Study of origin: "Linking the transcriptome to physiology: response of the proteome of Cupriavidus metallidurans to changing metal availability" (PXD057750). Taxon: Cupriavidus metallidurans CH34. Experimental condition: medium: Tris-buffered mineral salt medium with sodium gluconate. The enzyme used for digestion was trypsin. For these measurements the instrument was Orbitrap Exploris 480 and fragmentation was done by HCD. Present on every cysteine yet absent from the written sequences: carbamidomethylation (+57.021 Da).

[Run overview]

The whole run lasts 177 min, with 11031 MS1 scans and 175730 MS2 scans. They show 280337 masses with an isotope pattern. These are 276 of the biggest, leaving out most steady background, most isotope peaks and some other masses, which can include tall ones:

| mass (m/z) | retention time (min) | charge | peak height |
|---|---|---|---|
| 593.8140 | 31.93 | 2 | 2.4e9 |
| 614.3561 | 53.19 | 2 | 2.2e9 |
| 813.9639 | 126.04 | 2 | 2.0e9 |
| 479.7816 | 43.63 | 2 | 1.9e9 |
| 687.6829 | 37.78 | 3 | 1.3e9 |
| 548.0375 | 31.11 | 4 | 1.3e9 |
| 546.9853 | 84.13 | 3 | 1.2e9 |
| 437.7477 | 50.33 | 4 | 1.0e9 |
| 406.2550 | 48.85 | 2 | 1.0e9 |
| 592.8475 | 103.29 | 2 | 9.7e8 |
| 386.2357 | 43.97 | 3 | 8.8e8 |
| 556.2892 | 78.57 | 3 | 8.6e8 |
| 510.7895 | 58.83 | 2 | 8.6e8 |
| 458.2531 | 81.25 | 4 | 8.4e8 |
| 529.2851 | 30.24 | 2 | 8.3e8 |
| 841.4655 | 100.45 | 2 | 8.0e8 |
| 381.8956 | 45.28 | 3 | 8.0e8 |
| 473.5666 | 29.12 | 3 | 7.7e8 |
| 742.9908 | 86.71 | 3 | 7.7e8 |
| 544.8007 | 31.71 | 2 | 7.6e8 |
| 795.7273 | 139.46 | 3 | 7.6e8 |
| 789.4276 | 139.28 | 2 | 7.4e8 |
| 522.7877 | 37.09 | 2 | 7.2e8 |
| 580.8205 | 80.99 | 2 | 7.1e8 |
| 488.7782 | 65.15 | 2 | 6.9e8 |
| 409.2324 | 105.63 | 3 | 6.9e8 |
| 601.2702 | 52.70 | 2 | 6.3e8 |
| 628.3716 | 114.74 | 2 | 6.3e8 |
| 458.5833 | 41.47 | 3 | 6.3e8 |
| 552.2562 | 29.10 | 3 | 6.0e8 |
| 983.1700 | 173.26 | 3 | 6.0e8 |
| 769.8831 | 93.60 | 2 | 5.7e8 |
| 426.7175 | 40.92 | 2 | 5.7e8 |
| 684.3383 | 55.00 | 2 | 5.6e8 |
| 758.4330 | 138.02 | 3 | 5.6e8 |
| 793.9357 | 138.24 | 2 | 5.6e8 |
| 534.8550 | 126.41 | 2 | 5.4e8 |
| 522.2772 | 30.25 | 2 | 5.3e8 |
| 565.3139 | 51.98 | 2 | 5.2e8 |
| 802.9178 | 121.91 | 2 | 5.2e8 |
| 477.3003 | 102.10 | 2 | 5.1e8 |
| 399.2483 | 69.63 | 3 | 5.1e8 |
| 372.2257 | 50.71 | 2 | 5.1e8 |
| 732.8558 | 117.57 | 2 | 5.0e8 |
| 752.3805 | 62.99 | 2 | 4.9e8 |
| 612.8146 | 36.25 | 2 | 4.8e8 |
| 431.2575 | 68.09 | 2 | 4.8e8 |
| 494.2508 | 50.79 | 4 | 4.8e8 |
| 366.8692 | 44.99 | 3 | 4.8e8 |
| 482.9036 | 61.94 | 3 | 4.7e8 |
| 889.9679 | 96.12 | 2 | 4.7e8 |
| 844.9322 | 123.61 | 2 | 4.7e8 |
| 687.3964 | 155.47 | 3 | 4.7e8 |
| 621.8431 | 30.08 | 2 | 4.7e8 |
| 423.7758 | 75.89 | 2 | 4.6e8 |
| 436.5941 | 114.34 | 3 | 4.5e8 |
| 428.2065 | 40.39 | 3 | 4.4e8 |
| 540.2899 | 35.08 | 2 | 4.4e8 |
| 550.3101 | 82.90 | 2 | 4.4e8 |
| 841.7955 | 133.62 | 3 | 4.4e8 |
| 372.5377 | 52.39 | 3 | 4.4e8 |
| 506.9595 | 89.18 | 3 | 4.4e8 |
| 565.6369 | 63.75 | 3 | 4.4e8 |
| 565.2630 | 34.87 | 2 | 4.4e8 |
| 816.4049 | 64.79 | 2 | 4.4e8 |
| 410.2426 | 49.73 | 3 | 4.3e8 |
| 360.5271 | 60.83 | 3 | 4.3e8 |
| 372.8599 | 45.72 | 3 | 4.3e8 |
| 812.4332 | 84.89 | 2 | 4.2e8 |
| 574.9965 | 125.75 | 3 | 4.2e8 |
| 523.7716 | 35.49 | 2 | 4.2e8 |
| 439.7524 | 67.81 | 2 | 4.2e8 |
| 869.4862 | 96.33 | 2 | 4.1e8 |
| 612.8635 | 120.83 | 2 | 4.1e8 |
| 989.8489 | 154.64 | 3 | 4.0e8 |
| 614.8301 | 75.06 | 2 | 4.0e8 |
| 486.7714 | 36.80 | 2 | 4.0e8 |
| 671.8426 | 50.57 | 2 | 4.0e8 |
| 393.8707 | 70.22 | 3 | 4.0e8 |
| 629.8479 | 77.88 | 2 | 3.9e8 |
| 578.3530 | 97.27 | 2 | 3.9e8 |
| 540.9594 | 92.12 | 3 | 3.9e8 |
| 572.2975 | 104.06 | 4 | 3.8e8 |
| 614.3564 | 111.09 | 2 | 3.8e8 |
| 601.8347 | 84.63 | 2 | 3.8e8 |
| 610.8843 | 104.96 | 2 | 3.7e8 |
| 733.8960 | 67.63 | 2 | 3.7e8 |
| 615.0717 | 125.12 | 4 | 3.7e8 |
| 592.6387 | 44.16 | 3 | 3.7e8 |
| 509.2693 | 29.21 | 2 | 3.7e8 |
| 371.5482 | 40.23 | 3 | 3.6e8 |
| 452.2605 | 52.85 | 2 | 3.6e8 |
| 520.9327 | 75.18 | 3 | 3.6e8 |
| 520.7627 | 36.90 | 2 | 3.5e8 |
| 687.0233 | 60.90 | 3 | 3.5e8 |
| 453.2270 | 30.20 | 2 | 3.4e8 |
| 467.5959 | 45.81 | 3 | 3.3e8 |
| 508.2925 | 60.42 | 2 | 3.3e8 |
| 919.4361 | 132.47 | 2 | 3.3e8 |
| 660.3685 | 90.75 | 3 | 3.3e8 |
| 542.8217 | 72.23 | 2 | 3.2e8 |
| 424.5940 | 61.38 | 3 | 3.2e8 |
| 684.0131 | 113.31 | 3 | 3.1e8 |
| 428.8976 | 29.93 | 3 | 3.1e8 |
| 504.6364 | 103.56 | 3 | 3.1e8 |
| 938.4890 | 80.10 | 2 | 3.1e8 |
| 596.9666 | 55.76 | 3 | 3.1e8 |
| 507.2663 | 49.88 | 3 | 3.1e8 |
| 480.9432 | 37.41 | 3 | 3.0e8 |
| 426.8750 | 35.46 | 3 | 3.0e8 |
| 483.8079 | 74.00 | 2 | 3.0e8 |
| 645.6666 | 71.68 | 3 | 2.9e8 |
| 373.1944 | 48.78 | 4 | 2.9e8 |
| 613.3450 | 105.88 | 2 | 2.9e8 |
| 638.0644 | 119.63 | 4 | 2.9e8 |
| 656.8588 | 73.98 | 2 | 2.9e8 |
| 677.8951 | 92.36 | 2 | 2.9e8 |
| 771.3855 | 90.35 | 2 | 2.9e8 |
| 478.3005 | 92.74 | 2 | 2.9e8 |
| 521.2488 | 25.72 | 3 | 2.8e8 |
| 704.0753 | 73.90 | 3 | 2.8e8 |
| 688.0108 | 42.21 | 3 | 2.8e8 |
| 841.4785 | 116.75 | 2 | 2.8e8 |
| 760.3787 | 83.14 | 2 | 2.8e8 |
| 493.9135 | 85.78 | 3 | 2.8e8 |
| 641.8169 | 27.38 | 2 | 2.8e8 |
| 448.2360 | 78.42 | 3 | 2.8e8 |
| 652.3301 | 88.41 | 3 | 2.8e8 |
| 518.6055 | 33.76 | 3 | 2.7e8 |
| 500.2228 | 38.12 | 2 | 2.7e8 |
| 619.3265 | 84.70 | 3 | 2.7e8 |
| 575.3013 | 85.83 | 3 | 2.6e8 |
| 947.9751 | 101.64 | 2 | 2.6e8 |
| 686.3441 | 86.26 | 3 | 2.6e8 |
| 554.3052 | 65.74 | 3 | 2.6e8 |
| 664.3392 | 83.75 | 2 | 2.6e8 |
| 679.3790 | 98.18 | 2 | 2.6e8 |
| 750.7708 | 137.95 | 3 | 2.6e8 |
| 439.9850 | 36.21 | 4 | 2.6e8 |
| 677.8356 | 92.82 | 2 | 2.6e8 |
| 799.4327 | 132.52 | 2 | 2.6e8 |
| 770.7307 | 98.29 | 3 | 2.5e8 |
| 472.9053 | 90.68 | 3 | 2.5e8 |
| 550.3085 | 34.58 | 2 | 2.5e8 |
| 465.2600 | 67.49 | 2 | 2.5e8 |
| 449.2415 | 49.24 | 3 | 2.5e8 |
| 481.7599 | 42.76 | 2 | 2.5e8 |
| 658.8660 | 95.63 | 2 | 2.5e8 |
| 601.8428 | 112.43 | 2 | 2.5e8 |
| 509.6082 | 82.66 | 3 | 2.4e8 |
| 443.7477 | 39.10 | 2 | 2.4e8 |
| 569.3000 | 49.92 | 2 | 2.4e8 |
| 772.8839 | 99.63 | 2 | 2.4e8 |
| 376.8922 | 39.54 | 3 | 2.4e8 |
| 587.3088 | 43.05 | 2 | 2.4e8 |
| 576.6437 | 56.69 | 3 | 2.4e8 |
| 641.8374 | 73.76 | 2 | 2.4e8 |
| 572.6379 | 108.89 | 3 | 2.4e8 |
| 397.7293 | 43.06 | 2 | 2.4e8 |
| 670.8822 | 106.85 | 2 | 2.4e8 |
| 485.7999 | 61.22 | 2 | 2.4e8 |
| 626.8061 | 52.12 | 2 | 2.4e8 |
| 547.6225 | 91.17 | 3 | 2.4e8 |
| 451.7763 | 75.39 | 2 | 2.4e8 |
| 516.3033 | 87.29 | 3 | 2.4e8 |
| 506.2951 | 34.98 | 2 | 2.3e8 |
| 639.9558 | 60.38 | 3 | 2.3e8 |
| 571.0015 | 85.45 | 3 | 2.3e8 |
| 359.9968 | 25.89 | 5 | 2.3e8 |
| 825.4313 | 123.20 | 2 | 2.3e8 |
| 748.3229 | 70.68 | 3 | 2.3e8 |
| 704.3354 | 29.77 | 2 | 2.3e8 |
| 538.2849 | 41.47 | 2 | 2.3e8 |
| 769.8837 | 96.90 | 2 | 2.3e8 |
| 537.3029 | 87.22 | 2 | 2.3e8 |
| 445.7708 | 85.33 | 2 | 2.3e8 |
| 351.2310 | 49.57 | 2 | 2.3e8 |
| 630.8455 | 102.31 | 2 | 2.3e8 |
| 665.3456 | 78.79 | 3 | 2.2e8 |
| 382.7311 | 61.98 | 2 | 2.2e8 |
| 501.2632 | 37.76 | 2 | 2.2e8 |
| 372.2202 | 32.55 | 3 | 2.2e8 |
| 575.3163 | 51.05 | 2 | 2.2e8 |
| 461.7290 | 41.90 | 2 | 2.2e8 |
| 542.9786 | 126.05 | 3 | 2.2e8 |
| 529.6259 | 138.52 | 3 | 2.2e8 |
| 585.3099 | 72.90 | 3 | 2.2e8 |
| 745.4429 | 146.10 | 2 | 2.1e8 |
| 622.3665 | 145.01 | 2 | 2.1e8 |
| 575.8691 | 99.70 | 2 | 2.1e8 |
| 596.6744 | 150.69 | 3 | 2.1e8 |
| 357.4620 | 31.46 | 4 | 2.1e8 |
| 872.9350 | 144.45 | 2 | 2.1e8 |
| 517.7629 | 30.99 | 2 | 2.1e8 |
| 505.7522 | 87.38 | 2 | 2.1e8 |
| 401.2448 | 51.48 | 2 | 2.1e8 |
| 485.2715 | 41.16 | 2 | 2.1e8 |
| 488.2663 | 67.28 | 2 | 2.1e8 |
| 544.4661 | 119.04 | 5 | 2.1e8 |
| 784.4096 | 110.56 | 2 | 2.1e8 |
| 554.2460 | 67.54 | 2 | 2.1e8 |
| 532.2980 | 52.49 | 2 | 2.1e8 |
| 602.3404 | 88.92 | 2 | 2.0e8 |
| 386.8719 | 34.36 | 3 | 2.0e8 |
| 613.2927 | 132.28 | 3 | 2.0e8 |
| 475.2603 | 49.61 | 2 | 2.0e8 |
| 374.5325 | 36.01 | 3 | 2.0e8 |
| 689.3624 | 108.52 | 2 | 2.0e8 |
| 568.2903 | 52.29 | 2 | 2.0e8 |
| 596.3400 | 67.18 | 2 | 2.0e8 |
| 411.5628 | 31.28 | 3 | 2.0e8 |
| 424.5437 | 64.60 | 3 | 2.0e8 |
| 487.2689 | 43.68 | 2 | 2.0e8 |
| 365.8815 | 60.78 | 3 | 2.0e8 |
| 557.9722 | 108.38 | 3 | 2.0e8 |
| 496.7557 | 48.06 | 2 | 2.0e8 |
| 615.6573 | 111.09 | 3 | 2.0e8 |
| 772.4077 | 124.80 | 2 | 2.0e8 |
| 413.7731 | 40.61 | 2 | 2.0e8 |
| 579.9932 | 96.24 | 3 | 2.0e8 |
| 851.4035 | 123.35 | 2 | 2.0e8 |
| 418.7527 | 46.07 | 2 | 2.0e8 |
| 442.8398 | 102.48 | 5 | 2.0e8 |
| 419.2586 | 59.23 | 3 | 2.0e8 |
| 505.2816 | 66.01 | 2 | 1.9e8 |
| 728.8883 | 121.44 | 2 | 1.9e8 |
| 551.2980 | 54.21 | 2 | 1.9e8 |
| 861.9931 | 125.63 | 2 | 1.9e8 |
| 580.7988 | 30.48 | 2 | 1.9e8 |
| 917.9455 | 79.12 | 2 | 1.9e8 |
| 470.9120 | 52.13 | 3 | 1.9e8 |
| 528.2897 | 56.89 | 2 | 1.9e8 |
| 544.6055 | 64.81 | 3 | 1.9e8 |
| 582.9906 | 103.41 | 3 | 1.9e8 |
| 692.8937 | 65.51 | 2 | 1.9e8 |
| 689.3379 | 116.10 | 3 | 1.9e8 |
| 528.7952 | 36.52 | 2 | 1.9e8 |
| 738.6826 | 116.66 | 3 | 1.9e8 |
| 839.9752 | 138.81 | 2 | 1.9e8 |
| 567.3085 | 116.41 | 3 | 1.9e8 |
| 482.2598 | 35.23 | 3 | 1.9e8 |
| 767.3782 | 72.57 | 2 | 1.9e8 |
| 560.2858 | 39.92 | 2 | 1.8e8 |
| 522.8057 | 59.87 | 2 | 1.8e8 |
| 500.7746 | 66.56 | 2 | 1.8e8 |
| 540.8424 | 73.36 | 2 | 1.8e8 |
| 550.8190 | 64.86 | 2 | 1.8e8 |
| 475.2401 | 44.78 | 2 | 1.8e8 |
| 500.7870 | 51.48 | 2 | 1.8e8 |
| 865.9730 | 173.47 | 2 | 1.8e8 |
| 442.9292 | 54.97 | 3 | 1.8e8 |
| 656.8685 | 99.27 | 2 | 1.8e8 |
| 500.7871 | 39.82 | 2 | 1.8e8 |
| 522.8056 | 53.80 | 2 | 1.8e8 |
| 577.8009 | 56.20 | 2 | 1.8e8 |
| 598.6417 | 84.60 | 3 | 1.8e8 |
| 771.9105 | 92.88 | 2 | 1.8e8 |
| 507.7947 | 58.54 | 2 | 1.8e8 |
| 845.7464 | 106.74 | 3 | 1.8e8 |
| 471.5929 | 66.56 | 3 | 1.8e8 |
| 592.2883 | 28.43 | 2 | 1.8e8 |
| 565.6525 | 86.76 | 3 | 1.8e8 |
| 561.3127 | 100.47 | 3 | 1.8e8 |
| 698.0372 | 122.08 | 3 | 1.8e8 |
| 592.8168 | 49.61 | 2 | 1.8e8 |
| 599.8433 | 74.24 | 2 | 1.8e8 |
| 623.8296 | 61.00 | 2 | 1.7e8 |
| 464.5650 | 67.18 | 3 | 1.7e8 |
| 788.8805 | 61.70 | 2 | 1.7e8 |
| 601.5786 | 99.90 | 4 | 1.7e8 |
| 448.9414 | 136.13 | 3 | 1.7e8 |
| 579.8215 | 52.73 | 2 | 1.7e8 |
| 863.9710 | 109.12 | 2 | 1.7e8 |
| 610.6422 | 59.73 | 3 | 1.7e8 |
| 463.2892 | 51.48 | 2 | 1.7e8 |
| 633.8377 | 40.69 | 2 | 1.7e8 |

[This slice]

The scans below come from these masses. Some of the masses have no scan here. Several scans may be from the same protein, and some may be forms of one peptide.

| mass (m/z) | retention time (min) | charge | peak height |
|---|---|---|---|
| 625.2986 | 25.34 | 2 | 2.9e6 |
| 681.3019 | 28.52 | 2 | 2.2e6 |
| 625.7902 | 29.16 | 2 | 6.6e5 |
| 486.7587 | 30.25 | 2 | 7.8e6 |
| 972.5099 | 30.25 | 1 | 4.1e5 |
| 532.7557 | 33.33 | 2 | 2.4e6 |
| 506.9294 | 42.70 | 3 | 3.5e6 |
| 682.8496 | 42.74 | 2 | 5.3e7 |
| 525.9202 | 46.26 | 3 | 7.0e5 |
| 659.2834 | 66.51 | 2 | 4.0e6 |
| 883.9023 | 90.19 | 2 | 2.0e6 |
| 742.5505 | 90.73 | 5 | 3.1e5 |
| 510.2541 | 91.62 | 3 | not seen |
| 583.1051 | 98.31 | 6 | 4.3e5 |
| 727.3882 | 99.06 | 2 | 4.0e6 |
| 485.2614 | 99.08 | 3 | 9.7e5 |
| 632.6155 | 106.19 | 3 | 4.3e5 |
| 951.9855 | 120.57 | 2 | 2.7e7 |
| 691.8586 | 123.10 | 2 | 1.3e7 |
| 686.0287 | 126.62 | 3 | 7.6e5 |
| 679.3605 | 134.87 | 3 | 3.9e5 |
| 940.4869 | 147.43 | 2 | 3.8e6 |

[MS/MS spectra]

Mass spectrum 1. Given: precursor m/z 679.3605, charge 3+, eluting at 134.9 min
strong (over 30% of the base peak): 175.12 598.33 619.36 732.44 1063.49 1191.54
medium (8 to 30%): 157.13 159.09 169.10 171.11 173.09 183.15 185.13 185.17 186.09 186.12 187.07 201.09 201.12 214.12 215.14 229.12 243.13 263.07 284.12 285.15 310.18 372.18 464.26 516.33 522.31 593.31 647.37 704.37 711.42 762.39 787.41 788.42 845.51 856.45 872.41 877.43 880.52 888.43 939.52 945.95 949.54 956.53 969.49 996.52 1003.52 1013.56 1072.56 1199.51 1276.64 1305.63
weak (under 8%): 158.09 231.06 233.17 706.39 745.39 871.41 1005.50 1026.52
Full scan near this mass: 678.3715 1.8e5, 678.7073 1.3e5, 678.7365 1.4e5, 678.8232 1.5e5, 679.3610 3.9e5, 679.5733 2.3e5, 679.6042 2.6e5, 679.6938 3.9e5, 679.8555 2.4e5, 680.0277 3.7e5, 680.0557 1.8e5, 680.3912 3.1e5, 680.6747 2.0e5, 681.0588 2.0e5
Peak identities: y1 (175.12); y4 (522.31); y5 (619.36); y5 2+ (310.18); y6 (732.44); y7 (845.51); b4 (516.33); b5 (647.37); b6 (762.39); b7 (877.43); b9 (1063.49); b10 (1191.54); y1-NH3 (158.09)
Suggested sequence: RVFIMDDADQLLPAYLR - very strong, 99%
Source protein: Chaperone protein HtpG (htpG, Q1LKE3)
Further peaks fit a co-eluting peptide: RLNVDLIDMGVVRDDPEALEAAFR (4+, m/z 679.35): y4 (464.26); y5 (593.31); b5 (598.33); y6 (706.39); b6 (711.42); y9 (1003.52)

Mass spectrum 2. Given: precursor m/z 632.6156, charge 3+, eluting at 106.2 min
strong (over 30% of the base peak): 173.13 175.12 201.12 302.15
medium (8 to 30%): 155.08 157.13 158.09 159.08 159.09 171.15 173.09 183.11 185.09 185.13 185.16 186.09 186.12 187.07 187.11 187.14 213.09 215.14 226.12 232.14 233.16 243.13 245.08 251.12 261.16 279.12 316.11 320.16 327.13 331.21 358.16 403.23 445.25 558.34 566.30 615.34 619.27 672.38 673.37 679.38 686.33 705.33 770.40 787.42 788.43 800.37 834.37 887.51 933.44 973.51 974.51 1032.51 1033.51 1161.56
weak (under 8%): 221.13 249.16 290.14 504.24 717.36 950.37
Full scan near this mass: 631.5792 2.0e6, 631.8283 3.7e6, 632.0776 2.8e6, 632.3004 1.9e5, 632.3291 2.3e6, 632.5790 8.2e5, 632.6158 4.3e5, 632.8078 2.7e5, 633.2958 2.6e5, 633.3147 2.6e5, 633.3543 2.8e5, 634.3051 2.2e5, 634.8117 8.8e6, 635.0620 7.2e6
Peak identities: y1 (175.12); y4 (504.24); y5 (619.27); y8 (950.37); y1-NH3 (158.09); a2 (185.16)
Suggested sequence: VLSMLEAMADSEDEAER - moderate, 70%
Source protein: Chaperone protein HtpG (htpG, Q1LKE3), if the peptide is right

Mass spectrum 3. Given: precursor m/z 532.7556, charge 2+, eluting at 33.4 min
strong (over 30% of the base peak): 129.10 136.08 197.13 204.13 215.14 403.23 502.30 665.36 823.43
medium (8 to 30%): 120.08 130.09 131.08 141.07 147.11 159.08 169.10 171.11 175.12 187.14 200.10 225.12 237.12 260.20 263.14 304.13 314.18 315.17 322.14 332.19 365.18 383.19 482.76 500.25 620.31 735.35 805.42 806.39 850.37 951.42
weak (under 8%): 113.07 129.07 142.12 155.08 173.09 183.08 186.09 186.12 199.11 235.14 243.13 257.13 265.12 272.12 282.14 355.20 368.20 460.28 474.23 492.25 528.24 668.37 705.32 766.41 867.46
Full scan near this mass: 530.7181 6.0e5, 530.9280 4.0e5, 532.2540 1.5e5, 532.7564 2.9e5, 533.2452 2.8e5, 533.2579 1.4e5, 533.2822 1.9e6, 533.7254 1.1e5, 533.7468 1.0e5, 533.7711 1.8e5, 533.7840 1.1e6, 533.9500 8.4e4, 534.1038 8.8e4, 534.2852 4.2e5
Peak identities: y1 (175.12); y6 (620.31); y7 (735.35); y8 (850.37); y9 (951.42); b2 (215.14); b2-H2O (197.13); a2 (187.14)
Suggested sequence: ITDN[Deamidated]GIGMSR - very strong, 98%
Source protein: Chaperone protein HtpG (htpG, Q1LKE3)

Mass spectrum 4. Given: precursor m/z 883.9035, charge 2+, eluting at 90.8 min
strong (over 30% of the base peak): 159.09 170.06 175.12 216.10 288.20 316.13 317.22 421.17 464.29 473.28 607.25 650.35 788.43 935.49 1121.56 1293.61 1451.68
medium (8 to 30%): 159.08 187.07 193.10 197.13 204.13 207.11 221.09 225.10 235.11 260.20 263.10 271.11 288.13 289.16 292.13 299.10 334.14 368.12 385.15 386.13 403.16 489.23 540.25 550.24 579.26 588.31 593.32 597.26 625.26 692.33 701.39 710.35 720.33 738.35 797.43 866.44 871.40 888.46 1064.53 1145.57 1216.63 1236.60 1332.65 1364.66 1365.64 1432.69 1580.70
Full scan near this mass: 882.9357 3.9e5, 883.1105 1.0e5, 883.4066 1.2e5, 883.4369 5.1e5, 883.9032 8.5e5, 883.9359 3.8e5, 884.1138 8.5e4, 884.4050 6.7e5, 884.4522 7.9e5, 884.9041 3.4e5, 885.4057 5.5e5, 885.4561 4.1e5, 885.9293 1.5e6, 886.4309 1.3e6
Peak identities: y1 (175.12); y2 (289.16); y4 (473.28); y5 (588.31); y6 (701.39); y7 (788.43); y8 (935.49); y9 (1064.53); y10 (1121.56); y11 (1236.60); y12 (1293.61); y13 (1364.66); y14 (1451.68); y15 (1580.70); b2 (316.13); b3 (403.16); b3-H2O (385.15); a2 (288.13); SA internal (159.08); GE internal (187.07); FS-CO internal (207.11); FS internal (235.11); GEF internal (334.14); GEFS internal (421.17); imm. W (159.09)
Suggested sequence: WESAGDGEFSIDAINR - very strong, 99%
Source protein: Chaperone protein HtpG (htpG, Q1LKE3)

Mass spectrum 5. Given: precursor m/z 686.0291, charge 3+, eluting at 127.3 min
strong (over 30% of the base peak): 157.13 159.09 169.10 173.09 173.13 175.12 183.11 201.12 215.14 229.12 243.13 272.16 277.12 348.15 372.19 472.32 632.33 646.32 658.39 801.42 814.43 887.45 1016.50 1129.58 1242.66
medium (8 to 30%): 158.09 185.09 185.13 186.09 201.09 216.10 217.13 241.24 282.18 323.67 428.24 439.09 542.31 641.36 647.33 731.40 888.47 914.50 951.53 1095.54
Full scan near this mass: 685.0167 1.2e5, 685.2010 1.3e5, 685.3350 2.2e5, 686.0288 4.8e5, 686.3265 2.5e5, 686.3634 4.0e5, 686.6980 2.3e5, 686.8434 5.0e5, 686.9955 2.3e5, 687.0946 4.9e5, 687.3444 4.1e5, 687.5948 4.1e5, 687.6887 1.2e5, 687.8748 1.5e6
Peak identities: y1 (175.12); y4 (472.32); y6 (658.39); y8 (887.45); y9 (1016.50); y10 (1129.58); y11 (1242.66); b2 (277.12); b3 (348.15); b6 (646.32); y1-NH3 (158.09); y6-NH3 (641.36); PAL internal (282.18)
Suggested sequence: FEAIANPALLENDADLAIR - very strong, 99%
Source protein: Chaperone protein HtpG (htpG, Q1LKE3)

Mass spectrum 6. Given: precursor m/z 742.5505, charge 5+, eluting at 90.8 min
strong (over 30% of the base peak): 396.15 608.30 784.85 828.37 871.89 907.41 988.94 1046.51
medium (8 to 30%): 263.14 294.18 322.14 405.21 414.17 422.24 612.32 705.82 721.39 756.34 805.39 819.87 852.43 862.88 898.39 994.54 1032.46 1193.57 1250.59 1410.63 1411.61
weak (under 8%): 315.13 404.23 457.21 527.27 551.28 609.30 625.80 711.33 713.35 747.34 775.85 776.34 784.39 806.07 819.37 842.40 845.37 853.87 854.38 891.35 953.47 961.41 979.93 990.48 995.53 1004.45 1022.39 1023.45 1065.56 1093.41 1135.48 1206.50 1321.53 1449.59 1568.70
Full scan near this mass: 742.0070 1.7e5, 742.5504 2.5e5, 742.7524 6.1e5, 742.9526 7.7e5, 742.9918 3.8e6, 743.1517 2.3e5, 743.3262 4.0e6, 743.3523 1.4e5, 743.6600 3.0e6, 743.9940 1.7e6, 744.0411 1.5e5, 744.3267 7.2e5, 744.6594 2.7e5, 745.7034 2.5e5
Peak identities: y4 (527.27); y5 (713.35); y6 (784.39); y8 (994.54); y9 (1065.56); y20 3+ (805.39); b7 (747.34); b9 (1004.45); y14-NH3 2+ (819.37); y14-NH3 2+ isotope (819.87)
Suggested sequence: SKSDITDEQYQAFYQHIAHDHEAPLAWTHNR - strong, 90%
Source protein: Chaperone protein HtpG (htpG, Q1LKE3)

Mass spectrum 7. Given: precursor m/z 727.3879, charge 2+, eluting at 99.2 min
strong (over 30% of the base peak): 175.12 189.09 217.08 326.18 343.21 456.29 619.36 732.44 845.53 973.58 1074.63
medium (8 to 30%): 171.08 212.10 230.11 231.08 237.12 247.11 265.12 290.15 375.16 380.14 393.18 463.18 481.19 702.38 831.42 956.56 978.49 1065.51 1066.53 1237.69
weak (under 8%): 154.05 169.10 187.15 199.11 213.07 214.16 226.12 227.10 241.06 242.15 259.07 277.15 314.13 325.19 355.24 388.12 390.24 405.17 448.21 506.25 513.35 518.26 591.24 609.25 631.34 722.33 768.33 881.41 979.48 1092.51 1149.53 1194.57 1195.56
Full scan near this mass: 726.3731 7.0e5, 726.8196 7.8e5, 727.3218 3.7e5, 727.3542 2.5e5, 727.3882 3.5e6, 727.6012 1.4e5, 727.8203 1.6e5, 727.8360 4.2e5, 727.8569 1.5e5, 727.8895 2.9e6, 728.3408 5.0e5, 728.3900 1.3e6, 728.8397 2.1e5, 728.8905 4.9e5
Peak identities: y1 (175.12); y3 (343.21); y4 (456.29); y5 (619.36); y6 (732.44); y7 (845.53); y8 (973.58); y9 (1074.63); y10 (1237.69); b2 (217.08); b3 (380.14); b4 (481.19); b5 (609.25); b6 (722.33); y3-NH3 (326.18); y8-NH3 (956.56); b4-H2O (463.18); b5-H2O (591.24); a2 (189.09); PA internal (169.10); TQ-H2O internal (212.10); QL-CO internal (214.16); TQ internal (230.11); YT-CO internal (237.12); QL internal (242.15); YT-H2O internal (247.11); YT internal (265.12); LY internal (277.15); QLL internal (355.24); YTQ-H2O internal (375.16); LLY internal (390.24); YTQ internal (393.18)
Suggested sequence: SEYTQLLYIPAR - very strong, 99%
Source protein: Chaperone protein HtpG (htpG, Q1LKE3)

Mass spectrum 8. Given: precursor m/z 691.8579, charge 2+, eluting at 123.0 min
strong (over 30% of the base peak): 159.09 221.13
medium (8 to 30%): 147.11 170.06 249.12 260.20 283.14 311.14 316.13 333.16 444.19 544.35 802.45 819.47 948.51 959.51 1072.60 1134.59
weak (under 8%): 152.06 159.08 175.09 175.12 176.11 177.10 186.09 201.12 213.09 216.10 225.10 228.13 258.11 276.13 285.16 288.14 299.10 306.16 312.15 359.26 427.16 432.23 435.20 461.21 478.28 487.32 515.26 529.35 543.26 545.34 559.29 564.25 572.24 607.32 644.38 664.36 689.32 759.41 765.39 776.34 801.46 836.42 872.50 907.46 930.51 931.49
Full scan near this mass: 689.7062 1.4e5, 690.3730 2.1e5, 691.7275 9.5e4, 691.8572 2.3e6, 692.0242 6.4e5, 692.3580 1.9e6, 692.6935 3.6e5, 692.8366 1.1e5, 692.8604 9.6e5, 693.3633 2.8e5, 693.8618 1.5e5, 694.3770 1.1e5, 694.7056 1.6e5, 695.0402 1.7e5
Peak identities: y1 (147.11); y2 (260.20); y3 (359.26); y4 (487.32); y5 (544.35); y7 (819.47); y8 (948.51); y9 (1134.59); b2 (249.12); b3 (435.20); b4 (564.25); y7-NH3 (802.45); y8-H2O (930.51); y8-NH3 (931.49); y9-NH3 2+ (559.29); a2 (221.13); GQ internal (186.09); QV internal (228.13); EQ internal (258.11); QF internal (276.13); GQV internal (285.16); WE-CO internal (288.14); WE internal (316.13); QFG internal (333.16); FGQV internal (432.23); WEQ internal (444.19); QFGQ internal (461.21); imm. W (159.09)
Suggested sequence: TFWEQFGQVLK - very strong, 99%
Source protein: Chaperone protein HtpG (htpG, Q1LKE3)

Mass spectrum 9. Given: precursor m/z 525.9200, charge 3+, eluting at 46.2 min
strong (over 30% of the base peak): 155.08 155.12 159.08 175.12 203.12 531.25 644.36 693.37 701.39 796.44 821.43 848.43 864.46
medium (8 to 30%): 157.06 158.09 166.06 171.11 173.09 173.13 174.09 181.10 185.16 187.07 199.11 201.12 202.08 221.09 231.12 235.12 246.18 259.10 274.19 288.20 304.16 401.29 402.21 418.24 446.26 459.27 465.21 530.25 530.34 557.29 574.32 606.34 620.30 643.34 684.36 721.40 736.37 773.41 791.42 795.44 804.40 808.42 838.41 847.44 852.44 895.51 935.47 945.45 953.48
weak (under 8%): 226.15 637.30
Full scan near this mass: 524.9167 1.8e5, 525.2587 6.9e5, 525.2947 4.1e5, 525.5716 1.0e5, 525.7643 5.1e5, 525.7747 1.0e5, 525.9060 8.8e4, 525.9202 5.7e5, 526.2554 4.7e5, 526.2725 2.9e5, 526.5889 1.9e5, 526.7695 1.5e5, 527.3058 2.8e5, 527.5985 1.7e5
Peak identities: y2 (246.18); y4 (446.26); y5 (574.32); y6 (721.40); y7 (808.42); b2 (173.09); b6 (637.30); y5-NH3 (557.29); b2-H2O (155.08)
Suggested sequence: TAPHETMSFQAEVK - strong, 90%
Source protein: Chaperone protein HtpG (htpG, Q1LKE3)

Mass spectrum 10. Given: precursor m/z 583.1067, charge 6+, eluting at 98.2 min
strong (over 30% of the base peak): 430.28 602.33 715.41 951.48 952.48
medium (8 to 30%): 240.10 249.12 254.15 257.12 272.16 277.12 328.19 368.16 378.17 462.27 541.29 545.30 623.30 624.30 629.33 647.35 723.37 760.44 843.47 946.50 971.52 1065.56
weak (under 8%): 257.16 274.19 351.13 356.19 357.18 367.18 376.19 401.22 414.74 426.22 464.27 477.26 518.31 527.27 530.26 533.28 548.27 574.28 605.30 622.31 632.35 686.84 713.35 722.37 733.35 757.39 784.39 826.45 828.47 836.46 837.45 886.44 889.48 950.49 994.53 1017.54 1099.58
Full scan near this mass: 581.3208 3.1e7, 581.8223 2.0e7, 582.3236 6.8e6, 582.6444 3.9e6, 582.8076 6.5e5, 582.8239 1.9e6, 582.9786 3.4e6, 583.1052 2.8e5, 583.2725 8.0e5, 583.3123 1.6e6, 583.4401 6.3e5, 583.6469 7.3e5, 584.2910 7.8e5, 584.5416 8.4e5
Relative to scan 6, this peptide measures about 215.12 Da lighter. The peaks in common include scan 6's y4, y5, y6, y8 and y9.
Peak identities: y3 (426.22); y4 (527.27); y5 (713.35); y5 2+ (357.18); y6 (784.39); y8 (994.53); y9 (1065.56); y9 2+ (533.28)
Suggested sequence: SDITDEQYQAFYQHIAHDHEAPLAWTHNR - weak, 60%
Source protein: Chaperone protein HtpG (htpG, Q1LKE3), if the peptide is right
Further peaks fit a co-eluting peptide: FAGELEIVMR (2+, m/z 582.81): y6 (760.44); y7 (889.48); y8 (946.50); y9 (1017.54)

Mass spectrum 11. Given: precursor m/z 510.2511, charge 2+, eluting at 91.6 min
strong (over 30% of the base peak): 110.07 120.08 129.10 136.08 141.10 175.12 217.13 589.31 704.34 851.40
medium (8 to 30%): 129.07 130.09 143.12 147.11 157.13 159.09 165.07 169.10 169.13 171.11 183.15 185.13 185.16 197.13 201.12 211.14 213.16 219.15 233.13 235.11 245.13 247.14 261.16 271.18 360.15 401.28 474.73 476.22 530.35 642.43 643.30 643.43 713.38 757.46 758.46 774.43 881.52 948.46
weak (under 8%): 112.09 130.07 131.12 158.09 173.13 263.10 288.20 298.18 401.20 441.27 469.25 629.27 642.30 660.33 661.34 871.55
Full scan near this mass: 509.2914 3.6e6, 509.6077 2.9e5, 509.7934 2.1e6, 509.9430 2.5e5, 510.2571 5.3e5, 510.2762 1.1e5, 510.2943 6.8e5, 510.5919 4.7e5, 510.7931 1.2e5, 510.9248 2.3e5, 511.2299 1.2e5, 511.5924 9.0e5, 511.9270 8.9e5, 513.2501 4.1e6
Peak identities: y1 (175.12); y3 (476.22); y4 (589.31); y5 (704.34); y6 (851.40); y7 (948.46); y7 2+ (474.73); b2 (169.10); y1-NH3 (158.09); a2 (141.10); PF-CO internal (217.13); FD-CO internal (235.11); PF internal (245.13); FD internal (263.10); PFD internal (360.15); imm. R-NH3 (112.09); imm. F (120.08); imm. W (159.09)
Suggested sequence: APFDLWDR - very strong, 99%
Source protein: Chaperone protein HtpG (htpG, Q1LKE3)

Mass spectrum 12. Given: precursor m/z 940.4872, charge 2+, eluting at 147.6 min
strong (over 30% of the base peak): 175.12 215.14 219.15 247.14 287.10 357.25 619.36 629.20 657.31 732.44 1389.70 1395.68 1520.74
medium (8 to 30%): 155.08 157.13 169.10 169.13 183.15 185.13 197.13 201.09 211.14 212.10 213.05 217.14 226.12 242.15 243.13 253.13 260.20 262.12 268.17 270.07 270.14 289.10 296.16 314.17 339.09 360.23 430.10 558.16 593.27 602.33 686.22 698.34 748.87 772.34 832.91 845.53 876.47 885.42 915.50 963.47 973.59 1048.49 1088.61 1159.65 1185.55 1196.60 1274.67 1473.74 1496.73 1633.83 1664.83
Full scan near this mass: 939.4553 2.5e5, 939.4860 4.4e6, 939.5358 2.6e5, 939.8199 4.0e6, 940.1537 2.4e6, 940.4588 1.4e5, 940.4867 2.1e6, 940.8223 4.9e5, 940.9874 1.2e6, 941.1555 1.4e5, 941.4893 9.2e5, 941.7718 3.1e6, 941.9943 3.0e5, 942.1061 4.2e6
Relative to scan 1, this peptide measures about 156.10 Da lighter. Shared peaks include scan 1's y1, y5, y6 and y7. Moved by the same mass: that scan's b4 to 360.23 (b3 here).
Peak identities: y1 (175.12); y5 (619.36); y6 (732.44); y7 (845.53); y8 (973.59); y9 (1088.61); y10 (1159.65); y11 (1274.67); y12 (1389.70); y13 (1520.74); y14 (1633.83); b2 (247.14); b3 (360.23); y5-NH3 (602.33); a2 (219.15)
Suggested sequence: VFIMDDADQLLPAYLR - very strong, 99%
Source protein: Chaperone protein HtpG (htpG, Q1LKE3)

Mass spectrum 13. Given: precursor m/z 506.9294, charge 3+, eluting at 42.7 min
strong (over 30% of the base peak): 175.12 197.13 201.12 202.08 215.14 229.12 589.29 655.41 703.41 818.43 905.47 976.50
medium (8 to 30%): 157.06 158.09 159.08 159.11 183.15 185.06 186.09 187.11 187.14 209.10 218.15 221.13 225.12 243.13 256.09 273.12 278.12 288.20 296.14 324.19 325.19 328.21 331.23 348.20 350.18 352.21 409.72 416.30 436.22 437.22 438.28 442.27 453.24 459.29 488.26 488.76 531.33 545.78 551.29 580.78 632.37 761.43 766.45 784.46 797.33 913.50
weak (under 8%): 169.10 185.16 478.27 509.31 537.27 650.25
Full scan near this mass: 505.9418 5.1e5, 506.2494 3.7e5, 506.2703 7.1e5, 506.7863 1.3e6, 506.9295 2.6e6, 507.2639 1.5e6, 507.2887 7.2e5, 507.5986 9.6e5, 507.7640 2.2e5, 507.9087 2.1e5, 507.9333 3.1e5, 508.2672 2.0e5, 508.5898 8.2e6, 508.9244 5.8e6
Peak identities: y1 (175.12); y2 (288.20); y3 (416.30); y4 (531.33); y5 (632.37); y6 (703.41); y6 2+ (352.21); y7 (818.43); y7 2+ (409.72); y8 (905.47); y8 2+ (453.24); y9 (976.50); y9 2+ (488.76); y10 2+ (545.78); y11 2+ (589.29); b2 (243.13); y1-NH3 (158.09); y10-NH3 2+ (537.27); y11-NH3 2+ (580.78); b2-H2O (225.12); b3-H2O (324.19); a2 (215.14); AS internal (159.08); VS-CO internal (159.11); VS-H2O internal (169.10); NA internal (186.09); VS internal (187.11); SN internal (202.08); SNA internal (273.12)
Suggested sequence: ELVSNASDATDKLR - very strong, 99%
Source protein: Chaperone protein HtpG (htpG, Q1LKE3)
Further peaks fit a co-eluting peptide: VEEPVQLAK (2+, m/z 506.79): y2 (218.15); b2 (229.12); y3 (331.23); y4 (459.29); y6 (655.41); y7 (784.46); y8 (913.50)

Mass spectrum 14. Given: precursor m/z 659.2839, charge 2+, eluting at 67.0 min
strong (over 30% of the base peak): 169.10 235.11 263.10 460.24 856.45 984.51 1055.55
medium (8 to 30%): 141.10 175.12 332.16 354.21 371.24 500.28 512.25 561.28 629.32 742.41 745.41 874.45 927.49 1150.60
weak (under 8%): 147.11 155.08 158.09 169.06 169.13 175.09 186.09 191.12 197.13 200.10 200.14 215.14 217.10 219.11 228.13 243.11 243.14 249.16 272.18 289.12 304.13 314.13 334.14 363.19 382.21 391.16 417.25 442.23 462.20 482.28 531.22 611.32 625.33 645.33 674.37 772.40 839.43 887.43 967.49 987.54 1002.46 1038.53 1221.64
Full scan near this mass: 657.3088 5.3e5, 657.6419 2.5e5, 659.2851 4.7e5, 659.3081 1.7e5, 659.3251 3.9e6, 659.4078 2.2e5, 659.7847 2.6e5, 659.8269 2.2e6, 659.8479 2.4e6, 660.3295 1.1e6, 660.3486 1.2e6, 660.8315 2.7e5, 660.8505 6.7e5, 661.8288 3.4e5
Peak identities: y1 (175.12); y4 (512.25); y5 (625.33); y6 (772.40); y7 (887.43); y8 (1002.46); y1-NH3 (158.09); b2-H2O (169.06)
Suggested sequence: EGEDDFLSSYR - strong, 90%
Source protein: Chaperone protein HtpG (htpG, Q1LKE3)
Further peaks fit a co-eluting peptide: DFAGANLEEPVR (2+, m/z 659.33): b2 (263.10); b3 (334.14); y3 (371.24); b4 (391.16); b5 (462.20); y4 (500.28); y5 (629.32); y6 (742.41); y7 (856.45); y8 (927.49); y9 (984.51); y10 (1055.55)

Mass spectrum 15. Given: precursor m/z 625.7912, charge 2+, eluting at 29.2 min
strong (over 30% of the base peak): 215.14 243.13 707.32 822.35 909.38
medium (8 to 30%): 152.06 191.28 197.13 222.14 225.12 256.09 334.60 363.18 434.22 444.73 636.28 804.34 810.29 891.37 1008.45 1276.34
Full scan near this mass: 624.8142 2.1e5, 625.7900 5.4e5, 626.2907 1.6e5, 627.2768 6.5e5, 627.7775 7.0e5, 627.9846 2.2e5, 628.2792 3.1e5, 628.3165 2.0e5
Peak identities: y3 (363.18); y4 (434.22); y6 (636.28); y7 (707.32); y8 (822.35); y9 (909.38); y10 (1008.45); b2 (243.13); y8-H2O (804.34); y9-H2O (891.37); b2-H2O (225.12); a2 (215.14)
Suggested sequence: ELVSN[Deamidated]ASDATDK - very strong, 99%
Source protein: Chaperone protein HtpG (htpG, Q1LKE3)

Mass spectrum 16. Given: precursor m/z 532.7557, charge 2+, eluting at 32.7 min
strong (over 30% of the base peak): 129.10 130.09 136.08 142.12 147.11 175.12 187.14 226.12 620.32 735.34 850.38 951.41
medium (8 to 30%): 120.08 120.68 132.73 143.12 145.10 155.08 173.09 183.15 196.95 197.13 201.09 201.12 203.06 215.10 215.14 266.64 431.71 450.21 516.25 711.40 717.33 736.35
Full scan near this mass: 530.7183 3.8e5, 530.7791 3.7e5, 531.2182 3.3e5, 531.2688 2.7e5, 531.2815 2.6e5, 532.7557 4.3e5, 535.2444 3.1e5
The same precursor as scan 3. Shared peaks include scan 3's b2, y1, y6, y7, y8 and y9.
Peak identities: y1 (175.12); y4 (450.21); y6 (620.32); y7 (735.34); y8 (850.38); y9 (951.41); b2 (215.14); y7-H2O (717.33); b2-H2O (197.13); a2 (187.14)
Suggested sequence: ITDN[Deamidated]GIGMSR - very strong, 99%
Source protein: Chaperone protein HtpG (htpG, Q1LKE3)

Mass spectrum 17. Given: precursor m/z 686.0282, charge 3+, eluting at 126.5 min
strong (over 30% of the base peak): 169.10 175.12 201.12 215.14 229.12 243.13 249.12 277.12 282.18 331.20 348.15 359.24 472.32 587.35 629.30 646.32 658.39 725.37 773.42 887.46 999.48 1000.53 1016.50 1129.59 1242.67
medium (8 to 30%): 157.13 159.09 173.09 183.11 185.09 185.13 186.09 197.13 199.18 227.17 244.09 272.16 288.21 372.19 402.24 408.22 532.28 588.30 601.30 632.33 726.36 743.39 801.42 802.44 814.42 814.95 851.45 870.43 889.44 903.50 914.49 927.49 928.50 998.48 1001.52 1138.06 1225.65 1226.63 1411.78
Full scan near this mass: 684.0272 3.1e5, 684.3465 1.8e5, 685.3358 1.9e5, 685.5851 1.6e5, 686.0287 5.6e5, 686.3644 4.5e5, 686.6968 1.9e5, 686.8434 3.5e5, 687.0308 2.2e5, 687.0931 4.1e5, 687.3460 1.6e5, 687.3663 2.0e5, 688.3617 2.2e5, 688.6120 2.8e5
Same precursor as scan 5. The peaks in common include scan 5's b6, y1, y4, y6, y8, y9, y10 and y11.
Peak identities: y1 (175.12); y2 (288.21); y3 (359.24); y4 (472.32); y5 (587.35); y6 (658.39); y7 (773.42); y8 (887.46); y9 (1016.50); y10 (1129.59); y11 (1242.67); b2 (277.12); b3 (348.15); b5 (532.28); b6 (646.32); b7 (743.39); b8 (814.42); b9 (927.49); y8-NH3 (870.43); y9-H2O (998.48); y9-NH3 (999.48); y11-NH3 (1225.65); b6-NH3 (629.30); b7-H2O (725.37); b7-NH3 (726.36); a2 (249.12); AI-CO internal (157.13); PA internal (169.10); AI internal (185.13); AN internal (186.09); LL-CO internal (199.18); DL-CO internal (201.12); LE-CO internal (215.14); LL internal (227.17); DL internal (229.12); LE internal (243.13); EN internal (244.09); PAL internal (282.18)
Suggested sequence: FEAIANPALLENDADLAIR - very strong, 99%
Source protein: Chaperone protein HtpG (htpG, Q1LKE3)

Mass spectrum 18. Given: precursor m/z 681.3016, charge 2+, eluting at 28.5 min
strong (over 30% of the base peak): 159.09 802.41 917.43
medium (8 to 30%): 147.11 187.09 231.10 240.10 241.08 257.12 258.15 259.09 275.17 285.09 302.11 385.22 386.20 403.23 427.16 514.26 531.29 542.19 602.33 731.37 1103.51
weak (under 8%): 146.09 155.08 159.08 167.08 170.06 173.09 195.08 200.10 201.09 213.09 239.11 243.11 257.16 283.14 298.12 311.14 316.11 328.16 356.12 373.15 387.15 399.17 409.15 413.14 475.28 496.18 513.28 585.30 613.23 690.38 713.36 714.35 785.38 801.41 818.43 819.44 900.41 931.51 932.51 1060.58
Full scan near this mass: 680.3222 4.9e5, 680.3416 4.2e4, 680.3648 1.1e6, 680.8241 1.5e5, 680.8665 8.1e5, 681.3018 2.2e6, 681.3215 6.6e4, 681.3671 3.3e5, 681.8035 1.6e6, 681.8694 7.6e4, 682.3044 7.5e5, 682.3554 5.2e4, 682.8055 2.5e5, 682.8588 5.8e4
Peak identities: y1 (147.11); y2 (275.17); y3 (403.23); y4 (531.29); y5 (602.33); y6 (731.37); y7 (802.41); y8 (917.43); y9 (1103.51); b2 (259.09); y2-H2O (257.16); y2-NH3 (258.15); y3-H2O (385.22); y3-NH3 (386.20); y4-H2O (513.28); y4-NH3 (514.26); y5-NH3 (585.30); y6-H2O (713.36); y7-NH3 (785.38); y8-NH3 (900.41); b2-H2O (241.08); b3-H2O (427.16); b4-H2O (542.19); b5-H2O (613.23); a2 (231.10); AE-CO internal (173.09); AQ internal (200.10); AE internal (201.09); QQ internal (257.12); WD internal (302.11); DAE internal (316.11); AQQ internal (328.16); WDA internal (373.15); DAEA internal (387.15); imm. W (159.09)
Suggested sequence: EEWDAEAQQQK - very strong, 99%
Source protein: Chaperone protein HtpG (htpG, Q1LKE3)

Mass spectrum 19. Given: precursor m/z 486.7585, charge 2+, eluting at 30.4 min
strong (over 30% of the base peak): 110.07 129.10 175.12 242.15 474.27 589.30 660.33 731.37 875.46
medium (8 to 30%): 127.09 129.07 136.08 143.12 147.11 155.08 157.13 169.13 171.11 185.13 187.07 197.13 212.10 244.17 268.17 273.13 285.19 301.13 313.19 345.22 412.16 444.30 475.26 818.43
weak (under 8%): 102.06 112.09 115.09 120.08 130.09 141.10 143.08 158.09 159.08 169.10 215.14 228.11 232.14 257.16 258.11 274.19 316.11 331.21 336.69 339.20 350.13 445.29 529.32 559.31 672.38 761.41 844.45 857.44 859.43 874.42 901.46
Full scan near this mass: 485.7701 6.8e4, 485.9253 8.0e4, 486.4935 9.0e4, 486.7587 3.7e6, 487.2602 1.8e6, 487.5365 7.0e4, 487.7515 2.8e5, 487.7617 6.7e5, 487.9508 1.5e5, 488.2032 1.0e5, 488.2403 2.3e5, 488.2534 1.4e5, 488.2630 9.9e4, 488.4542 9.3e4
Peak identities: y1 (175.12); y2 (274.19); y3 (345.22); y4 (474.27); y5 (589.30); y6 (660.33); y7 (731.37); y8 (844.45); b2 (129.07); b3 (242.15); b4 (313.19); y1-NH3 (158.09); y2-NH3 (257.16); a4 (285.19); AAD internal (258.11); ADE internal (316.11); imm. E (102.06); imm. R-NH3 (112.09)
Suggested sequence: AGLAADEAVR - very strong, 99%
Source protein: Chaperone protein HtpG (htpG, Q1LKE3)

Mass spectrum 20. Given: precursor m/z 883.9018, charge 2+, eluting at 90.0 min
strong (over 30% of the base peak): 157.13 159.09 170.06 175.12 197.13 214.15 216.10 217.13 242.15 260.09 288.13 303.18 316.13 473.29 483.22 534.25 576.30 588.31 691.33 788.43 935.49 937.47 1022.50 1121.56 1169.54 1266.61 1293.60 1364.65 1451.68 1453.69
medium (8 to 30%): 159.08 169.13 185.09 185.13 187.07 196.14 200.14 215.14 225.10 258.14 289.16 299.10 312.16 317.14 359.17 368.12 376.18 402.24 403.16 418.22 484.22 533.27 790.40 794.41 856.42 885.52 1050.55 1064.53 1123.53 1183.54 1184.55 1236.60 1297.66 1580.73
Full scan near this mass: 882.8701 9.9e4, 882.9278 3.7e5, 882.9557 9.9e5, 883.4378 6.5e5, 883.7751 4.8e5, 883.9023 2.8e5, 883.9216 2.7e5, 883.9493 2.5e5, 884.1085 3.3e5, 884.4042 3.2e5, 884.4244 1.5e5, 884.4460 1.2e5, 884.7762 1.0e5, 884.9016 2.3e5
Same precursor as scan 4. Recurring here: that scan's y8, y9, y10, y11, y12, y13, y14 and y15.
Peak identities: y1 (175.12); y2 (289.16); y3 (402.24); y4 (473.29); y5 (588.31); y7 (788.43); y8 (935.49); y9 (1064.53); y10 (1121.56); y11 (1236.60); y12 (1293.60); y13 (1364.65); y14 (1451.68); y15 (1580.73); b2 (316.13); b3 (403.16); a2 (288.13); imm. W (159.09)
Suggested sequence: WESAGDGEFSIDAINR - very strong, 99%
Source protein: Chaperone protein HtpG (htpG, Q1LKE3)

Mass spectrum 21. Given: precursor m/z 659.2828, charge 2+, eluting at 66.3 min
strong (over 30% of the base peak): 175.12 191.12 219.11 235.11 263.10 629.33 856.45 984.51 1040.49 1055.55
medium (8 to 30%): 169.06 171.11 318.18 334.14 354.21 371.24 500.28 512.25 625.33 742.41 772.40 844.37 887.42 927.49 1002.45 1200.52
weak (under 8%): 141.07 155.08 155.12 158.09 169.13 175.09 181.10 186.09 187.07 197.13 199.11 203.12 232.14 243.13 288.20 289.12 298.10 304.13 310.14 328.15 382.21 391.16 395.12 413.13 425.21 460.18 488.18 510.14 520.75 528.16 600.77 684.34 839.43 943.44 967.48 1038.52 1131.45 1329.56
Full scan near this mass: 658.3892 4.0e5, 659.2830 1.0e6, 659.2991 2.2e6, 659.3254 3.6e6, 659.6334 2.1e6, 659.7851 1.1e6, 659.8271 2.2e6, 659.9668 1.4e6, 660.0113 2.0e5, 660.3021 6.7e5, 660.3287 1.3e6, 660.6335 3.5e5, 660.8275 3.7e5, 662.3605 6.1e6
The same precursor as scan 14. Recurring here: that scan's y1, y4, y5, y6, y7 and y8.
Peak identities: y1 (175.12); y3 (425.21); y4 (512.25); y5 (625.33); y6 (772.40); y7 (887.42); y8 (1002.45); b2 (187.07); y1-NH3 (158.09); b2-H2O (169.06); b3-H2O (298.10); b4-H2O (413.13); b5-H2O (528.16)
Suggested sequence: EGEDDFLSSYR - very strong, 99%
Source protein: Chaperone protein HtpG (htpG, Q1LKE3)
Further peaks fit a co-eluting peptide: DFAGANLEEPVR (2+, m/z 659.32): b2 (263.10); b3 (334.14); y3 (371.24); b4 (391.16); y4 (500.28); y5 (629.33); y6 (742.41); y7 (856.45); y8 (927.49); y9 (984.51); y10 (1055.55)

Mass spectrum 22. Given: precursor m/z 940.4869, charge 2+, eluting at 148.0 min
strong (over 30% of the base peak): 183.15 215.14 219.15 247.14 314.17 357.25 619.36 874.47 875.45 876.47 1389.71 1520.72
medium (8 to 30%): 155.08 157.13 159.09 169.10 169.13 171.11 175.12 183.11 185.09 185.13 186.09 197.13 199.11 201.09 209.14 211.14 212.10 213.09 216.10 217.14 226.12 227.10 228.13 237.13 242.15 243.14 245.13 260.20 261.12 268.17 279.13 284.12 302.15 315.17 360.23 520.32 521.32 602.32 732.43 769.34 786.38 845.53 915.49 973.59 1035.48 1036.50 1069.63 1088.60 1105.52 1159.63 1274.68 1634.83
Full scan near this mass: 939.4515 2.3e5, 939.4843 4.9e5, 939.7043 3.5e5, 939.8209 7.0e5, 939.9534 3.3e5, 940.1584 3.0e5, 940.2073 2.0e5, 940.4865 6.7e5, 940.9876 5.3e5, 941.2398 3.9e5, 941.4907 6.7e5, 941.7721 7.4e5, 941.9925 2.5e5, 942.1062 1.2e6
Same precursor as scan 12 and at about the same time. The peaks in common include scan 12's y6, y7, y8, y9, y10, y11, y12 and y13.
Peak identities: y1 (175.12); y5 (619.36); y6 (732.43); y7 (845.53); y8 (973.59); y9 (1088.60); y10 (1159.63); y11 (1274.68); y12 (1389.71); y13 (1520.72); b2 (247.14); b3 (360.23); y5-NH3 (602.32); a2 (219.15)
Suggested sequence: VFIMDDADQLLPAYLR - very strong, 99%
Source protein: Chaperone protein HtpG (htpG, Q1LKE3)

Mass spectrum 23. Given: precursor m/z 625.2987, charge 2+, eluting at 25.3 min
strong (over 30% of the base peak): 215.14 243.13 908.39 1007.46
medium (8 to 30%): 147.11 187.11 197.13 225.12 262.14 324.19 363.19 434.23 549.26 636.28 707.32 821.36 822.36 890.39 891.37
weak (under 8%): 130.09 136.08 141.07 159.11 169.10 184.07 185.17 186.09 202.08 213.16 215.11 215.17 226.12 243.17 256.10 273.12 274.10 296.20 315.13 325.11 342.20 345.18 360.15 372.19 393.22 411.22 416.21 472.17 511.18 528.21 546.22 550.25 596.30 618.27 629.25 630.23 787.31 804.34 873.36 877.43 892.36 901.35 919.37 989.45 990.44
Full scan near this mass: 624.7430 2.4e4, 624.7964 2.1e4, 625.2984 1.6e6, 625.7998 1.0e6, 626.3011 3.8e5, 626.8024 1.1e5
Against scan 15, the neutral mass is about 0.98 Da lighter. The peaks in common include that scan's b2, y3, y4, y6 and y7. Moved by the same mass: scan 15's y8 to 821.36, y9 to 908.39, y10 to 1007.46.
Peak identities: y1 (147.11); y2 (262.14); y3 (363.19); y4 (434.23); y5 (549.26); y6 (636.28); y7 (707.32); y8 (821.36); y9 (908.39); y10 (1007.46); b2 (243.13); b3 (342.20); y1-NH3 (130.09); y3-H2O (345.18); y4-H2O (416.21); y6-H2O (618.27); y8-NH3 (804.34); y9-H2O (890.39); y9-NH3 (891.37); y10-H2O (989.45); y10-NH3 (990.44); b2-H2O (225.12); b3-H2O (324.19); b4-H2O (411.22); b6-H2O (596.30); a2 (215.14); VS-CO internal (159.11); VS-H2O internal (169.10); SN-H2O internal (184.07); LV-CO internal (185.17); NA internal (186.09); VS internal (187.11); SN internal (202.08); LV internal (213.16); SNA internal (273.12); ASD internal (274.10); VSNA internal (372.19)
Suggested sequence: ELVSNASDATDK - very strong, 99%
Source protein: Chaperone protein HtpG (htpG, Q1LKE3)

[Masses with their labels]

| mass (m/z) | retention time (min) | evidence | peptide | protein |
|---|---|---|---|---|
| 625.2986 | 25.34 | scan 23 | ELVSNASDATDK | htpG |
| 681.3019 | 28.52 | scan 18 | EEWDAEAQQQK | htpG |
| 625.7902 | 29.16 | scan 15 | ELVSN[Deamidated]ASDATDK | htpG |
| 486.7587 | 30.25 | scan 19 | AGLAADEAVR | htpG |
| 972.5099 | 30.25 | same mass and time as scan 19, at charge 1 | AGLAADEAVR | htpG |
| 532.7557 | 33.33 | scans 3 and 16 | ITDN[Deamidated]GIGMSR | htpG |
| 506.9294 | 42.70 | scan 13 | ELVSNASDATDKLR | htpG |
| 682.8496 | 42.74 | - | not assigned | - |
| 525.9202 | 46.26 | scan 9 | TAPHETMSFQAEVK | htpG |
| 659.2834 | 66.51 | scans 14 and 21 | EGEDDFLSSYR | htpG |
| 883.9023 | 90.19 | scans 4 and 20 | WESAGDGEFSIDAINR | htpG |
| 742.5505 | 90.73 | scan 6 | SKSDITDEQYQAFYQHIAHDHEAPLAWTHNR | htpG |
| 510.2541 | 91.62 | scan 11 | APFDLWDR | htpG |
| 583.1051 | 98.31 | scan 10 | SDITDEQYQAFYQHIAHDHEAPLAWTHNR (uncertain) | htpG, if the peptide is right |
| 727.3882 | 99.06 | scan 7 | SEYTQLLYIPAR | htpG |
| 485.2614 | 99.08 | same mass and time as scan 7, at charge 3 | SEYTQLLYIPAR | htpG |
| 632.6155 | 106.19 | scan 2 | VLSMLEAMADSEDEAER (uncertain) | htpG, if the peptide is right |
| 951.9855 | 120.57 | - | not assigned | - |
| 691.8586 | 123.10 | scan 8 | TFWEQFGQVLK | htpG |
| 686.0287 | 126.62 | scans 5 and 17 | FEAIANPALLENDADLAIR | htpG |
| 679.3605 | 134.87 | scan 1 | RVFIMDDADQLLPAYLR | htpG |
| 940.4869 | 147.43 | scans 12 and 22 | VFIMDDADQLLPAYLR | htpG |

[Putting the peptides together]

- Scans 1, 3, 4, 5, 6, 7, 8, 9, 11, 12, 13, 14, 15, 16, 17, 18, 19, 20, 21, 22 and 23: 15 peptides of Chaperone protein HtpG (htpG, Q1LKE3). These scans cover residues 2-15, 35-67, 79-88, 145-170, 183-193, 214-224, 242-272, 277-296, 308-324 and 382-392 of its 633 residues. Scans 2 and 10 may belong here too.